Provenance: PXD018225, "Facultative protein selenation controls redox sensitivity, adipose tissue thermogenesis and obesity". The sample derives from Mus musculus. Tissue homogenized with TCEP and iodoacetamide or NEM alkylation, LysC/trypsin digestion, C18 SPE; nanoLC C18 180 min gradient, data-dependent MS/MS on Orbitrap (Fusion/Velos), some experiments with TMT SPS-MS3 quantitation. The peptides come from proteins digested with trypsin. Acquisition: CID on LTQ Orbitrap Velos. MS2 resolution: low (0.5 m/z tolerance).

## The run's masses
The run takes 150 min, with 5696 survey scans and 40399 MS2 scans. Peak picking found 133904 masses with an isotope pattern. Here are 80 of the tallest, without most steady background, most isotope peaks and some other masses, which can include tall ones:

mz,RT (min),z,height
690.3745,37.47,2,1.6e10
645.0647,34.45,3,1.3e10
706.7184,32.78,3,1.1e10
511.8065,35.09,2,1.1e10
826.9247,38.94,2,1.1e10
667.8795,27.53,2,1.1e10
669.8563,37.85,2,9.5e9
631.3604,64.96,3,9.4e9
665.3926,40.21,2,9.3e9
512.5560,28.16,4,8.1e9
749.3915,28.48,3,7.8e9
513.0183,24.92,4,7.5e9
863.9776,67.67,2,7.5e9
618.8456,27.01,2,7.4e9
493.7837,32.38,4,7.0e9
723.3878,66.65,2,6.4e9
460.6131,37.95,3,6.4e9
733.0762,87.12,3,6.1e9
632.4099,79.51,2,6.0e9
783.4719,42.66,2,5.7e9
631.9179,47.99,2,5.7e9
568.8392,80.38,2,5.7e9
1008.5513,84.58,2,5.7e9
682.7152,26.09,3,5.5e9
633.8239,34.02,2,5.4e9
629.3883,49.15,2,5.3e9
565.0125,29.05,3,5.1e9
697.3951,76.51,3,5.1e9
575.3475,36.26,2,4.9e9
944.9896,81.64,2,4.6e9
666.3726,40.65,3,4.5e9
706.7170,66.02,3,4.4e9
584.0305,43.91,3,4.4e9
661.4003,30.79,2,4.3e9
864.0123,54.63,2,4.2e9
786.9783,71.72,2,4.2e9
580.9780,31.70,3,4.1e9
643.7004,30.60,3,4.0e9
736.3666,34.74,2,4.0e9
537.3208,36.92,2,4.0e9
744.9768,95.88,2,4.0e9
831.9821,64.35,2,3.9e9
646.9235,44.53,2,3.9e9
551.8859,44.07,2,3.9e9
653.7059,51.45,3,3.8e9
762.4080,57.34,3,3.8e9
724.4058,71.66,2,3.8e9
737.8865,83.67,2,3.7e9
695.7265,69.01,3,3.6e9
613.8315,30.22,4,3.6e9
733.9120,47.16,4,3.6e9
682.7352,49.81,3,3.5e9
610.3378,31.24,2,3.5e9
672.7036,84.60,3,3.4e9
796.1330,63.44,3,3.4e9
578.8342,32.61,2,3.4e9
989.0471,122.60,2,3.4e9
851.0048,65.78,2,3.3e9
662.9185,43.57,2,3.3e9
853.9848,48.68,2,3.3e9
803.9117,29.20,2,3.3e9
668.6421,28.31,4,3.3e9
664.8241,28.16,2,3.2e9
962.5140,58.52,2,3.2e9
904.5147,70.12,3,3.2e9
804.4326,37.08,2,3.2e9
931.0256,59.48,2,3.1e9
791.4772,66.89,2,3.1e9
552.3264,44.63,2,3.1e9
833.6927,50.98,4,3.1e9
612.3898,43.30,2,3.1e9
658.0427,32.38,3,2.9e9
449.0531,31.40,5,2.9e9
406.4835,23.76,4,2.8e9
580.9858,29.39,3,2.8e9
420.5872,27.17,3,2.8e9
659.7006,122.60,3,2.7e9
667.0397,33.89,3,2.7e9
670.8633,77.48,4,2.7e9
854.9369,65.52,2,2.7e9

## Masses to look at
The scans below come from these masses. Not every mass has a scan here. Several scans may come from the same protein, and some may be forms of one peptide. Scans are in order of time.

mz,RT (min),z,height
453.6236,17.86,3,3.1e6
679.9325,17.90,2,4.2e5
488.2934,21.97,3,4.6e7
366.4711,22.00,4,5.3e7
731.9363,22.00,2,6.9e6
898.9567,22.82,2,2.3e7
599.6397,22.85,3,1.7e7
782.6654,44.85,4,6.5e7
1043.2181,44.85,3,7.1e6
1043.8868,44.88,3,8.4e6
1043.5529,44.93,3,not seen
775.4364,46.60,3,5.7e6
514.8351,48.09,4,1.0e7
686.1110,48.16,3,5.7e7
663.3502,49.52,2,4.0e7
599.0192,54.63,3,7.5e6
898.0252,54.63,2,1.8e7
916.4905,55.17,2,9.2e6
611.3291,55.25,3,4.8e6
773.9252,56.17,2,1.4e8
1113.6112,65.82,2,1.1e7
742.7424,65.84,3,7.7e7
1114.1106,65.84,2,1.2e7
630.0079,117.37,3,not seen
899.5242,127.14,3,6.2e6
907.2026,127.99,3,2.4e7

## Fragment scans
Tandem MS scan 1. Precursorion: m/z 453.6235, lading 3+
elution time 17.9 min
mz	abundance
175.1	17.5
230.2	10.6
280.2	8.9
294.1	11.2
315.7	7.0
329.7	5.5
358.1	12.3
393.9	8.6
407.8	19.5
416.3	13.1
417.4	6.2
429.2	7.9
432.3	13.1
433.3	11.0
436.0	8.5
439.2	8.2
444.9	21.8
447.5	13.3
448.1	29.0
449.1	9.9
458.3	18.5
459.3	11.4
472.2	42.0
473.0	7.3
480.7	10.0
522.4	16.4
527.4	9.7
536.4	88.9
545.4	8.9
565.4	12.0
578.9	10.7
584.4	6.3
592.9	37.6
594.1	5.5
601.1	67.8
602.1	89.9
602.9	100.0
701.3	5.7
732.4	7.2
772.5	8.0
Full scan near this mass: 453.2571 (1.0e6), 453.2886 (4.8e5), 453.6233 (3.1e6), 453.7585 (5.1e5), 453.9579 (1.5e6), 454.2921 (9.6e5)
Candidates, best first: {"[+229.1629]-K[+229.1629]AGVEQLR": 0.99}
From: Phosphatidylglycerophosphatase and protein-tyrosine phosphatase 1 (Ptpmt1, Q3U926)
Interpreted peaks: y1 +R 175.1; y3 +QL 416.3; y4 +E 545.4; y6 +GV 701.3; y7 +A 772.5; b1++ +[+229.1629]-K[+229.1629] 294.1; b2++ +A 329.7; b4++ +GV 407.8; b5++ +E 472.2; b6++ +Q 536.4; b7++ +L 592.9; b6-H2O++ or y4-H2O 527.4

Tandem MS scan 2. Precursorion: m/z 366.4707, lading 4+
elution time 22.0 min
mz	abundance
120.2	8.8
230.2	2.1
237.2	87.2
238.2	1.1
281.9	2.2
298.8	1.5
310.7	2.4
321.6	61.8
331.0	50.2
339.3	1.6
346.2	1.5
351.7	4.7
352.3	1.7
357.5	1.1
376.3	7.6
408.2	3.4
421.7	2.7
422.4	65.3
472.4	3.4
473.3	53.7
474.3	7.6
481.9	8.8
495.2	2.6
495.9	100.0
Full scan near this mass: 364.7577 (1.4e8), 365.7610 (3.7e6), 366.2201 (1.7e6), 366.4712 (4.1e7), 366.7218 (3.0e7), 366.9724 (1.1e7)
Candidates, best first: {"[+229.1629]-HPEHIFPK[+229.1629]": 0.90}
From: Small ribosomal subunit protein uS9m (Mrps9, Q9D7N3)
Interpreted peaks: y1 +K[+229.1629] 376.3; y2 +P 473.3; y2++ 237.2; y3++ +F 310.7; b5++ 422.4; b6++ +F 495.9; b6+++ 331.0; immonium F 120.2; y2 M+1 474.3

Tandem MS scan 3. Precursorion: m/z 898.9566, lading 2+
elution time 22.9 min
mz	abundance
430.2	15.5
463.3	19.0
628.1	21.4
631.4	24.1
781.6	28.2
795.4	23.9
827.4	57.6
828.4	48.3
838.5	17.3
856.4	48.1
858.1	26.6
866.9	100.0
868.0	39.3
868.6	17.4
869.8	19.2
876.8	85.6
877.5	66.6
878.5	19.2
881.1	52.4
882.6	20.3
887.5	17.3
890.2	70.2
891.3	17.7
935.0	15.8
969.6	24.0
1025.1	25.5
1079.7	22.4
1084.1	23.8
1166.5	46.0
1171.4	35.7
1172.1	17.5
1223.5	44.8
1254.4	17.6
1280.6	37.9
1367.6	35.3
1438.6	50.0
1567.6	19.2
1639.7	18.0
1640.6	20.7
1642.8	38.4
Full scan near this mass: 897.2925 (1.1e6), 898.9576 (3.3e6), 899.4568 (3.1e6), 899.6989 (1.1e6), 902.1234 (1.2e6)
Candidates, best first: {"[+229.1629]-EASGGPQLSSSASFSR": 0.90}
From: Phosphatidylglycerophosphatase and protein-tyrosine phosphatase 1 (Ptpmt1, Q3U926)
Interpreted peaks: y8 828.4; y11 +PQL 1166.5; y12 +G 1223.5; y13 +G 1280.6; y14 +S 1367.6; y15 +A 1438.6; b2 +[+229.1629]-EA 430.2; b5 +SGG 631.4; b7 +PQ 856.4; b8 +L 969.6; b7-H2O 838.5; prec-H2O++ 890.2

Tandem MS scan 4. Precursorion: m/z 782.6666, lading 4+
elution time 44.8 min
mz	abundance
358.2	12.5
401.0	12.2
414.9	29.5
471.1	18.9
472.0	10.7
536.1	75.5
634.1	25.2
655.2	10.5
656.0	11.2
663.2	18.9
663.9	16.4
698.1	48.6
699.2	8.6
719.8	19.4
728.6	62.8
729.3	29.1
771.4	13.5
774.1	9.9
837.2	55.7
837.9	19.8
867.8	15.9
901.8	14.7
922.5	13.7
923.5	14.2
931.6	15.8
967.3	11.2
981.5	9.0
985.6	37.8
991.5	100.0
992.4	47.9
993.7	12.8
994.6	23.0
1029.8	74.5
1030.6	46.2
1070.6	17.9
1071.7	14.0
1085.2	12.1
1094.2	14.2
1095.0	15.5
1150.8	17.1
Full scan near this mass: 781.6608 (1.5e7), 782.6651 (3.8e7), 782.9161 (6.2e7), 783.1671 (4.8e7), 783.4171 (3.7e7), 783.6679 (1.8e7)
Candidates, best first: {"[+229.1629]-K[+229.1629]QLIEPVQYDEQGMAFSTSEGRR": 0.99}
From: Small ribosomal subunit protein uS9m (Mrps9, Q9D7N3)
Interpreted peaks: y12++ 663.9; y13++ +E 728.6; y15++ +YD 867.8; y16++ +Q 931.6; y18++ +PV 1029.8; y19++ +E 1094.2; b2++ +[+229.1629]-K[+229.1629]Q 358.2; b3++ +L 414.9; b5 +IE 1070.6; b5++ 536.1; b7++ +PV 634.1; b8++ +Q 698.1; b10++ +YD 837.2; b11++ +E 901.8; b15++ 1095.0; y19-H2O++ 1085.2; y8-NH3 or y16-H2O++ 922.5; y20++ or b6-NH3 1150.8; b5 M+1 1071.7

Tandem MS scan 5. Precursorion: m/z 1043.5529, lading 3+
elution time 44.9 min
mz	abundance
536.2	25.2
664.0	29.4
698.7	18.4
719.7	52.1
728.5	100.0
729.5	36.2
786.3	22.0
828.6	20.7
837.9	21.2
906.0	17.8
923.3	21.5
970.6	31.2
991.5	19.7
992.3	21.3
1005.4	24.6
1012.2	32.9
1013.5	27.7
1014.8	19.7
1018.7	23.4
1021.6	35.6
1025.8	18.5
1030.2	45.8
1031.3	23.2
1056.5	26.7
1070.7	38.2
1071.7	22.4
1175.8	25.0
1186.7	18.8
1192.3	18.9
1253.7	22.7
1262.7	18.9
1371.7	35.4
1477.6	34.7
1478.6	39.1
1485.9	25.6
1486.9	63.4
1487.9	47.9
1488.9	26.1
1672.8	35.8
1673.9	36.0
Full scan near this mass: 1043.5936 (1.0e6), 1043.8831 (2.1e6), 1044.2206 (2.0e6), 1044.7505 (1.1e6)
Candidates, best first: {"[+229.1629]-K[+229.1629]QLIEPVQYDEQGMAFSTSEGRR picked at isotope +1": 0.75, "[+229.1629]-K[+229.1629]QLIEPVQ[+0.9840]YDEQGMAFSTSEGRR": 0.05}
From: Small ribosomal subunit protein uS9m (Mrps9, Q9D7N3), if the peptide is right
Interpreted peaks (best match): y12++ 664.0; y13++ +E 728.5; y14++ +D 786.3; b3 +[+229.1629]-K[+229.1629]QL 828.6; b5 +IE 1070.7; b5++ 536.2; b10 1672.8; b22++ 1477.6; b18-H2O++ 1253.7; b5 M+1 1071.7; b10 M+1 1673.9

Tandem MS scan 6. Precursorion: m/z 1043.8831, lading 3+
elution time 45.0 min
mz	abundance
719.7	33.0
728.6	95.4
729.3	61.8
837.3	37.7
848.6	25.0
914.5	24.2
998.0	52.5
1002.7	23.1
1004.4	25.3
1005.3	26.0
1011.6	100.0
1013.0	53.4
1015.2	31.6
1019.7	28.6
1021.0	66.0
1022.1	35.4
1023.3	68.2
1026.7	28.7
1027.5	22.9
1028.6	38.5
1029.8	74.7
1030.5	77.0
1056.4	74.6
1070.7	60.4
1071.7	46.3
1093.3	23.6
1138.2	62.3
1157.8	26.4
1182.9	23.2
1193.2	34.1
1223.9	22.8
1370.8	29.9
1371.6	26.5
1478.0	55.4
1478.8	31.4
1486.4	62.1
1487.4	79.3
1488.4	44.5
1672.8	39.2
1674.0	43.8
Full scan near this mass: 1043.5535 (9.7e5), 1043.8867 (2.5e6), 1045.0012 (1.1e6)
Candidates, best first: {"[+229.1629]-K[+229.1629]QLIEPVQYDEQGMAFSTSEGRR picked at isotope +2": 0.15, "[+229.1629]-K[+229.1629]QLIEPVQ[+0.9840]YDEQGMAFSTSEGRR picked at isotope +1": 0.10, "[+229.1629]-K[+229.1629]Q[+0.9840]LIEPVQYDEQGMAFSTSEGRR picked at isotope +1": 0.10, "[+229.1629]-K[+229.1629]QLIEPVQYDEQ[+0.9840]GMAFSTSEGRR picked at isotope +1": 0.05}
From: Small ribosomal subunit protein uS9m (Mrps9, Q9D7N3), if the peptide is right
Interpreted peaks (best match): y13++ 728.6; y18++ 1029.8; b5 1070.7; b10 1672.8; b10++ 837.3; b20++ 1370.8; b5 M+1 1071.7; b10 M+1 1674.0

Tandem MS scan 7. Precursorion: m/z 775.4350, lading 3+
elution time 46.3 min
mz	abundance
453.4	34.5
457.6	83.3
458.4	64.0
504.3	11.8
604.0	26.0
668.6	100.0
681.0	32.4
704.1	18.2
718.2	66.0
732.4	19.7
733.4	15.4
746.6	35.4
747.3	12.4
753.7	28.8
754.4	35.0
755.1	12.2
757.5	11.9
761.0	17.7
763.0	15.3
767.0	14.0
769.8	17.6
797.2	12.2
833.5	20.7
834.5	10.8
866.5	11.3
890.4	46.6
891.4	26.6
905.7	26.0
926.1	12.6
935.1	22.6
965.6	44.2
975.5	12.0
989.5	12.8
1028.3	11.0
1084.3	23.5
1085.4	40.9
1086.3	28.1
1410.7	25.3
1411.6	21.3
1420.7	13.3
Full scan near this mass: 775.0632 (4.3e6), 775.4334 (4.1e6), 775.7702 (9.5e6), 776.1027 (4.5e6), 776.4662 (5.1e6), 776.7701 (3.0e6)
Candidates, best first: {"[+229.1629]-VK[+229.1629]LDYEEVGTC[+125.0477]QK[+229.1629]": 0.99}
From: TBC1 domain family member 4 (Tbc1d4, Q8BYJ6)
Interpreted peaks: y2 +QK[+229.1629] 504.3; y3 +C[+125.0477] 732.4; y4 +T 833.5; y5 +G 890.4; y6 +V 989.5; y9 +YEE 1410.7; b4++ 457.6; b6++ +YE 604.0; b7++ +E 668.6; b8++ +V 718.2; b9++ +G 746.6; b10++ +T 797.2; y10-H2O++ 754.4; prec-H2O+++ 769.8; y4 M+1 834.5; y5 M+1 891.4; y9 M+1 1411.6

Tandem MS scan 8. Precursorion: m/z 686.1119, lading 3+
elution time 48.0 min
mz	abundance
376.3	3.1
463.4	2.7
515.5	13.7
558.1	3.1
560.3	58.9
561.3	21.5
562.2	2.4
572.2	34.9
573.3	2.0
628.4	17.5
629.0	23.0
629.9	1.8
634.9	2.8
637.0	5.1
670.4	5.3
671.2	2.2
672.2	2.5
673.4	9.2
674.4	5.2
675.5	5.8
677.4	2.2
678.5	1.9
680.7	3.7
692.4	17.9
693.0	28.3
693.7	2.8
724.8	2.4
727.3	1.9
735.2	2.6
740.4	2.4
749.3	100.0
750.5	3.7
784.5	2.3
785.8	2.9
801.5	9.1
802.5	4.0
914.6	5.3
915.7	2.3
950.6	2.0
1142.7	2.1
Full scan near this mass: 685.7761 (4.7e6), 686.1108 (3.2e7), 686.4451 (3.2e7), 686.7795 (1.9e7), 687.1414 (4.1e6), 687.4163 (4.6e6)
Candidates, best first: {"[+229.1629]-K[+229.1629]VNGTAIIQLPSK[+229.1629]": 0.99}
From: Large ribosomal subunit protein uL2m (Mrpl2, Q9D773)
Interpreted peaks: y1 +K[+229.1629] 376.3; y2 +S 463.4; y3 +P 560.3; y4 +L 673.4; y5 +Q 801.5; y6 +I 914.6; y10++ 629.0; b6++ 515.5; b7 +I 1142.7; b7++ 572.2; b8++ +I 628.4; b9++ +Q 692.4; b10++ +L 749.3; y5-NH3 784.5; y3 M+1 561.3; y4 M+1 674.4; y5 M+1 802.5; y6 M+1 915.7

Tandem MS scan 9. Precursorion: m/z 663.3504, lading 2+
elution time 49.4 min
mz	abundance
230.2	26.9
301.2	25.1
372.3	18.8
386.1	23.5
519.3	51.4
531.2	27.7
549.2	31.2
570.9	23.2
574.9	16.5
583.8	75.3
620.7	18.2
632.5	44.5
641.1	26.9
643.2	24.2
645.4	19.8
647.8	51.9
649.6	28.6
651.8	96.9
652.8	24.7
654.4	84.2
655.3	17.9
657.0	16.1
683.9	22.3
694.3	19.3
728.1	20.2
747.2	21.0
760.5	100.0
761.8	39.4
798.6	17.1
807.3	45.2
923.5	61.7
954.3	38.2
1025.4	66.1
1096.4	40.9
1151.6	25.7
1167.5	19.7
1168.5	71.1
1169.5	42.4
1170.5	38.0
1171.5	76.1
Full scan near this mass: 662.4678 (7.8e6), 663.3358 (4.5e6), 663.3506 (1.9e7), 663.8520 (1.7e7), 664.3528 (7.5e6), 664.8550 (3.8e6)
Candidates, best first: {"[+229.1629]-AAFLQYC[+125.0477]R": 0.99}
From: Nuclear pore complex protein Nup133 (Nup133, Q8R0G9)
Interpreted peaks: y4 694.3; y5 +L 807.3; y6 +F 954.3; y7 +A 1025.4; b1 +[+229.1629]-A 301.2; b2 +A 372.3; b3 +F 519.3; b4 +L 632.5; b5 +Q 760.5; b6 +Y 923.5; b7 +C[+125.0477] 1151.6; y2-NH3 386.1; y3-NH3 549.2; prec-H2O++ 654.4

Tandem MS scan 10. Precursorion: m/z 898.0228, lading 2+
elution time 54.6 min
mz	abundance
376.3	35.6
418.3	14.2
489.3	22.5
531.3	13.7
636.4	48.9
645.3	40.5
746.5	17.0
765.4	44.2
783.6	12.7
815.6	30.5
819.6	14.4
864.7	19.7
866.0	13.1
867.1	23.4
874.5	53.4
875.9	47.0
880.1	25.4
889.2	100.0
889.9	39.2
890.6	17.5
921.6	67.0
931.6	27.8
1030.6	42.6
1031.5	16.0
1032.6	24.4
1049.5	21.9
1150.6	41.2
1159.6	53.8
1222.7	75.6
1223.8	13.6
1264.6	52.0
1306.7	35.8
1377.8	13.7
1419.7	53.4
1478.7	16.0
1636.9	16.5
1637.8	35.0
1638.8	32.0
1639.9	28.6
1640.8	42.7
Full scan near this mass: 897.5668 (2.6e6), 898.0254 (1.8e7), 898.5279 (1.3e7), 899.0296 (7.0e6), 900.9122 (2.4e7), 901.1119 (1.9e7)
Candidates, best first: {"[+229.1629]-STLNTQGVEFLK[+229.1629]": 0.99}
From: Cytochrome P450 CYP4F13 (Cyp4f13, Q99N19)
Interpreted peaks: y1 +K[+229.1629] 376.3; y2 +L 489.3; y3 +F 636.4; y4 +E 765.4; y6 +GV 921.6; y7 +Q 1049.5; y8 +T 1150.6; y9 +N 1264.6; y10 +L 1377.8; y11 +T 1478.7; b2 +[+229.1629]-ST 418.3; b3 +L 531.3; b4 +N 645.3; b5 +T 746.5; b6 +Q 874.5; b7 +G 931.6; b8 +V 1030.6; b9 +E 1159.6; b10 +F 1306.7; b11 +L 1419.7; y7-NH3 1032.6; prec-H2O++ 889.2

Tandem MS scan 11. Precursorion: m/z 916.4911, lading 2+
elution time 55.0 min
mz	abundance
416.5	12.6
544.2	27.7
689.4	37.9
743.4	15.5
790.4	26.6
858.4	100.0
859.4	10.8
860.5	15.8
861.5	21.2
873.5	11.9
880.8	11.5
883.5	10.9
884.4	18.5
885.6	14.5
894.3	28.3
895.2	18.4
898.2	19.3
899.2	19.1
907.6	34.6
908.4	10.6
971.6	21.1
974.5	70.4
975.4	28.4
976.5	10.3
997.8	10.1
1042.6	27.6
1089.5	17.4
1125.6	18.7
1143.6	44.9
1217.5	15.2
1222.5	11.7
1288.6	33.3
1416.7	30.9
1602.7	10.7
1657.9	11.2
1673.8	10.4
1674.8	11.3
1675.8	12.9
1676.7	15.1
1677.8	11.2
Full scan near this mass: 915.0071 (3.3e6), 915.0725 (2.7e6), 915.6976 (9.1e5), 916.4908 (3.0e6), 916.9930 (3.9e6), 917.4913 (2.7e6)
Candidates, best first: {"[+229.1629]-WQAQDLATPQAFAR": 0.99}
From: NAD-dependent protein deacylase sirtuin-5, mitochondrial (Sirt5, Q8K2C6)
Interpreted peaks: y6 689.4; y7 +T 790.4; y8 +A 861.5; y9 +L 974.5; y10 +D 1089.5; y11 +Q 1217.5; y12 +A 1288.6; y13 +Q 1416.7; b2 +[+229.1629]-WQ 544.2; b4 +AQ 743.4; b5 +D 858.4; b6 +L 971.6; b7 +A 1042.6; b8 +T 1143.6; b13 1657.9; b8-H2O 1125.6; prec-H2O++ 907.6; b5 M+1 859.4; y9 M+1 975.4

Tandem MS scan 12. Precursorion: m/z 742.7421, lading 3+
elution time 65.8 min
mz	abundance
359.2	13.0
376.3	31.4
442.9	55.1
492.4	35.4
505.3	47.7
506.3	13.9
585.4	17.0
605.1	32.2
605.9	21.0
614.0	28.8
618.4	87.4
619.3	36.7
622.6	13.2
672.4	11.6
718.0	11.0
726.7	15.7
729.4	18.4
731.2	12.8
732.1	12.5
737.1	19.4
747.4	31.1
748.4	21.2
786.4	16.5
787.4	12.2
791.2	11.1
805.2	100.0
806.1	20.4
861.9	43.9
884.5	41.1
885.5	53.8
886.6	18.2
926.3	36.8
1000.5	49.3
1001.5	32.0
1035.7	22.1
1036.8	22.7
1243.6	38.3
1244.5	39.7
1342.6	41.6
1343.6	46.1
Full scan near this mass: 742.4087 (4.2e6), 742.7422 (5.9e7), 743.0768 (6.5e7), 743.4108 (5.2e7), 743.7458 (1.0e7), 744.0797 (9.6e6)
Candidates, best first: {"[+229.1629]-ELLSNVDQDVHELEK[+229.1629]": 0.99}
From: Rho guanine nucleotide exchange factor 2 (Arhgef2, Q60875)
Interpreted peaks: y1 +K[+229.1629] 376.3; y2 +E 505.3; y3 +L 618.4; y4 +E 747.4; y5 +H 884.5; y5++ 442.9; y8++ +QDV 614.0; b1 +[+229.1629]-E 359.2; b3 +LL 585.4; b4 +S 672.4; b5 +N 786.4; b6 +V 885.5; b7 +D 1000.5; b9 +QD 1243.6; b9++ 622.6; b10 +V 1342.6; b12++ +HE 805.2; b13++ +L 861.9; b14++ +E 926.3; y4-H2O 729.4; y2 M+1 506.3; y3 M+1 619.3; b6 M+1 886.6; b7 M+1 1001.5

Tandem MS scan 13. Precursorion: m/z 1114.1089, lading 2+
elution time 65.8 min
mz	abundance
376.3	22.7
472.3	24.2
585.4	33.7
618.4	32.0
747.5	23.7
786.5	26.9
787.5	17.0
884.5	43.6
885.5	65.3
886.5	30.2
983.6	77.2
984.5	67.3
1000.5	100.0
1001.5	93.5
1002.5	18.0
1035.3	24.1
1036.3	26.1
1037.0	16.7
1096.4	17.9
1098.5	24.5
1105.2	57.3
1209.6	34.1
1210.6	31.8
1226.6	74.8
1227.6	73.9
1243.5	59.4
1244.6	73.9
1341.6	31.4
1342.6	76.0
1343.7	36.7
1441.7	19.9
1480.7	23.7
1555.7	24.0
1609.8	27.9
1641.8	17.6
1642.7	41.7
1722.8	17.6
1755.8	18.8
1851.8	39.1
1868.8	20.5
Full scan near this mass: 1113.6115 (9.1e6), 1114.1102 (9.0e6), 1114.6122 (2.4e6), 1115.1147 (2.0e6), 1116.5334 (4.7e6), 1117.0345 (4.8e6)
Against scan 12, the neutral mass is about 1.00 Da heavier. The peaks in common include that scan's b3, b5, b6, b7, y1, y3, y4 and y5.
Candidates, best first: {"[+229.1629]-ELLSNVDQ[+0.9840]DVHELEK[+229.1629]": 0.55, "[+229.1629]-ELLSN[+0.9840]VDQDVHELEK[+229.1629]": 0.30}
From: Rho guanine nucleotide exchange factor 2 (Arhgef2, Q60875)
Interpreted peaks (best match): y1 +K[+229.1629] 376.3; y3 +LE 618.4; y4 +E 747.5; y5 +H 884.5; y6 +V 983.6; y7 +D 1098.5; y8 +Q[+0.9840] 1227.6; y9 +D 1342.6; y10 +V 1441.7; y11 +N 1555.7; y12 +S 1642.7; y13 +L 1755.8; y14 +L 1868.8; b2 +[+229.1629]-EL 472.3; b3 +L 585.4; b5 +SN 786.5; b6 +V 885.5; b7 +D 1000.5; b9 +Q[+0.9840]D 1244.6; b11 +VH 1480.7; b12 +E 1609.8; b13 +L 1722.8; b14 +E 1851.8; b9-H2O 1226.6; prec-H2O++ 1105.2; b5 M+1 787.5; b6 M+1 886.5

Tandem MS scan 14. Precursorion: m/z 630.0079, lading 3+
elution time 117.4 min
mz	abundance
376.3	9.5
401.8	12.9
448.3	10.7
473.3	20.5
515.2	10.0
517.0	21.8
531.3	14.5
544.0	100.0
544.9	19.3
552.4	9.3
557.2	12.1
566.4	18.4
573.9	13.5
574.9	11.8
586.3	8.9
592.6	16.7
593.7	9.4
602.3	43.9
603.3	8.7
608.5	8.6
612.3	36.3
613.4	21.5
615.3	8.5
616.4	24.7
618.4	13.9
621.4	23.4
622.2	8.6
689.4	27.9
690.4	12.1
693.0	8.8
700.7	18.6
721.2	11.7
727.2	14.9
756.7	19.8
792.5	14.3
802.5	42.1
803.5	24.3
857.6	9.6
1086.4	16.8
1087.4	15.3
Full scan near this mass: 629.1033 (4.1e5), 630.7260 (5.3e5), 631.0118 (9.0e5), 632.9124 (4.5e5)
Candidates, best first: {"[+229.1629]-QAFLLPIC[+125.0477]EAAAMR": 0.60}
From: Ral GTPase-activating protein subunit alpha-1 (Ralgapa1, Q6GYP7), if the peptide is right
Interpreted peaks: y4 448.3; y9 1086.4; y9++ 544.0; b4 689.4; b5 +L 802.5; b10++ 721.2; b11++ +A 756.7; b13++ +AM 857.6; b8-H2O++ 612.3; b4 M+1 690.4; b5 M+1 803.5

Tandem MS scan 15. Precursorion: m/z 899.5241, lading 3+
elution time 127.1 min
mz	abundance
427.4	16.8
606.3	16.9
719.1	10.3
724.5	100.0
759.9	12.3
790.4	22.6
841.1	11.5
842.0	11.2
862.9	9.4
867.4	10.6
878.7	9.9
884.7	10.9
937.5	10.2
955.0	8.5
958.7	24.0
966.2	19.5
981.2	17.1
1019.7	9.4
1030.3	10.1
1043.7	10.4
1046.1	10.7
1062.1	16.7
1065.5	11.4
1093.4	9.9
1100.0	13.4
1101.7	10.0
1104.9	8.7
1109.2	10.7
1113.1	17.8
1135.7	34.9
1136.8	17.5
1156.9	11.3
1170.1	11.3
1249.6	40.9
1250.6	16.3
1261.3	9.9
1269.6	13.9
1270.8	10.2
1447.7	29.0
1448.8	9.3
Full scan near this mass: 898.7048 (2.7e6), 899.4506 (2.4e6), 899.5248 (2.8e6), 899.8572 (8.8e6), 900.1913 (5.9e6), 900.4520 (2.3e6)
Candidates, best first: {"[+229.1629]-GGFDLAFQLAPPK[+229.1629]EMFIK[+229.1629]": 0.90}
From: Ufm1-specific protease 2 (Ufsp2, Q99K23)
Interpreted peaks: y8 1447.7; y8++ 724.5; y9++ +A 759.9; y14++ 1046.1; b4 606.3; b6 +LA 790.4; b7 +F 937.5; b8 +Q 1065.5; b10 +LA 1249.6; b16++ 1104.9; b10 M+1 1250.6; y8 M+1 1448.8

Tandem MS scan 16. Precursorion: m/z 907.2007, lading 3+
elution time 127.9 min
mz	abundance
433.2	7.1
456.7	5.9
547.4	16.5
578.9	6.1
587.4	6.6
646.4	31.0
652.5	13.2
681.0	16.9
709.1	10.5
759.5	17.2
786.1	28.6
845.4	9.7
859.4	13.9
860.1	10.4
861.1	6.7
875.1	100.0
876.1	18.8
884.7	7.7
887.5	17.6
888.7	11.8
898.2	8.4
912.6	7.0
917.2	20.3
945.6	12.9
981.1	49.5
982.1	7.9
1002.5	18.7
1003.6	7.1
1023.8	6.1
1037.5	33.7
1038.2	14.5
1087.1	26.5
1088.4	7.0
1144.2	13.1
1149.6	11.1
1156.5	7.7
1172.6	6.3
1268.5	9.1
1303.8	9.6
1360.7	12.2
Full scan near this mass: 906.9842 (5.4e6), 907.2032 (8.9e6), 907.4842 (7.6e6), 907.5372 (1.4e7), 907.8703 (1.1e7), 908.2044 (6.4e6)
Candidates, best first: {"[+229.1629]-K[+229.1629]PEVPFFGPLFDGAIVNGK[+229.1629]": 0.99}
From: Ral GTPase-activating protein subunit alpha-1 (Ralgapa1, Q6GYP7)
Interpreted peaks: y2 +GK[+229.1629] 433.2; y3 +N 547.4; y4 +V 646.4; y5 +I 759.5; y7 +GA 887.5; y8 +D 1002.5; y9 +F 1149.6; y12++ +GPL 709.1; b1 +[+229.1629]-K[+229.1629] 587.4; b4 +PEV 912.6; b4++ 456.7; b6 +PF 1156.5; b6++ 578.9; b7 +F 1303.8; b7++ 652.5; b8 +G 1360.7; b10++ +PL 786.1; b11++ +F 859.4; b12++ +D 917.2; b13++ +G 945.6; b14++ +A 981.1; b15++ +I 1037.5; b16++ +V 1087.1; b17++ +N 1144.2; b18++ +G 1172.6; y7 M+1 888.7; y8 M+1 1003.6

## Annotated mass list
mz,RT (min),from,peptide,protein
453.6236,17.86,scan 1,[+229.1629]-K[+229.1629]AGVEQLR,Ptpmt1
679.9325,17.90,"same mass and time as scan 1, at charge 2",[+229.1629]-K[+229.1629]AGVEQLR,Ptpmt1
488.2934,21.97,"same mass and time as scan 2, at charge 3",[+229.1629]-HPEHIFPK[+229.1629],Mrps9
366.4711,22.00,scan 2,[+229.1629]-HPEHIFPK[+229.1629],Mrps9
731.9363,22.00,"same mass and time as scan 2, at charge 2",[+229.1629]-HPEHIFPK[+229.1629],Mrps9
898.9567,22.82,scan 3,[+229.1629]-EASGGPQLSSSASFSR,Ptpmt1
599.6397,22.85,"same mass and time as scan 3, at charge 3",[+229.1629]-EASGGPQLSSSASFSR,Ptpmt1
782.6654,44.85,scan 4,[+229.1629]-K[+229.1629]QLIEPVQYDEQGMAFSTSEGRR,Mrps9
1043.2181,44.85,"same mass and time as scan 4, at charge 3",[+229.1629]-K[+229.1629]QLIEPVQYDEQGMAFSTSEGRR,Mrps9
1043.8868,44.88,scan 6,[+229.1629]-K[+229.1629]QLIEPVQYDEQGMAFSTSEGRR picked at isotope +2 (only a guess),"Mrps9, if the peptide is right"
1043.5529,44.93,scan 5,[+229.1629]-K[+229.1629]QLIEPVQYDEQGMAFSTSEGRR picked at isotope +1 (uncertain),"Mrps9, if the peptide is right"
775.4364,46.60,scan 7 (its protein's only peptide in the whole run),[+229.1629]-VK[+229.1629]LDYEEVGTC[+125.0477]QK[+229.1629],Tbc1d4 (rests on one peptide)
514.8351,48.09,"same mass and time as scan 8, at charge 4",[+229.1629]-K[+229.1629]VNGTAIIQLPSK[+229.1629],Mrpl2
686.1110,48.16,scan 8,[+229.1629]-K[+229.1629]VNGTAIIQLPSK[+229.1629],Mrpl2
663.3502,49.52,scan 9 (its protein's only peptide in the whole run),[+229.1629]-AAFLQYC[+125.0477]R,Nup133 (rests on one peptide)
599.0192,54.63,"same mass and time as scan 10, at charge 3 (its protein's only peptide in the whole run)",[+229.1629]-STLNTQGVEFLK[+229.1629],Cyp4f13 (rests on one peptide)
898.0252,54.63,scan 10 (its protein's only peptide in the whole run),[+229.1629]-STLNTQGVEFLK[+229.1629],Cyp4f13 (rests on one peptide)
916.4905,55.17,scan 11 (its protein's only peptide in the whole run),[+229.1629]-WQAQDLATPQAFAR,Sirt5 (rests on one peptide)
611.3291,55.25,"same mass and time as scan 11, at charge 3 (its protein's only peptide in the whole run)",[+229.1629]-WQAQDLATPQAFAR,Sirt5 (rests on one peptide)
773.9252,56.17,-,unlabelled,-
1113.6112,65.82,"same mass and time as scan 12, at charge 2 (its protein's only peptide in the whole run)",[+229.1629]-ELLSNVDQDVHELEK[+229.1629],Arhgef2 (rests on one peptide)
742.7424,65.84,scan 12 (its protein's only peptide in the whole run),[+229.1629]-ELLSNVDQDVHELEK[+229.1629],Arhgef2 (rests on one peptide)
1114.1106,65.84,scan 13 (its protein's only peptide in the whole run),[+229.1629]-ELLSNVDQ[+0.9840]DVHELEK[+229.1629] (uncertain),Arhgef2 (rests on one peptide)
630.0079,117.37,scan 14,[+229.1629]-QAFLLPIC[+125.0477]EAAAMR (uncertain),"Ralgapa1, if the peptide is right"
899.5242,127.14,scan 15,[+229.1629]-GGFDLAFQLAPPK[+229.1629]EMFIK[+229.1629],Ufsp2
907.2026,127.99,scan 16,[+229.1629]-K[+229.1629]PEVPFFGPLFDGAIVNGK[+229.1629],Ralgapa1

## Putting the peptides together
- Scans 1 and 3: 2 peptides of Phosphatidylglycerophosphatase and protein-tyrosine phosphatase 1 (Ptpmt1, Q3U926). These scans cover residues 23-38 and 157-164 of its 261 residues.
- Scans 2 and 4: 2 peptides of Small ribosomal subunit protein uS9m (Mrps9, Q9D7N3). These scans cover residues 127-134 and 248-270 of its 390 residues. Scans 5 and 6 may belong here too.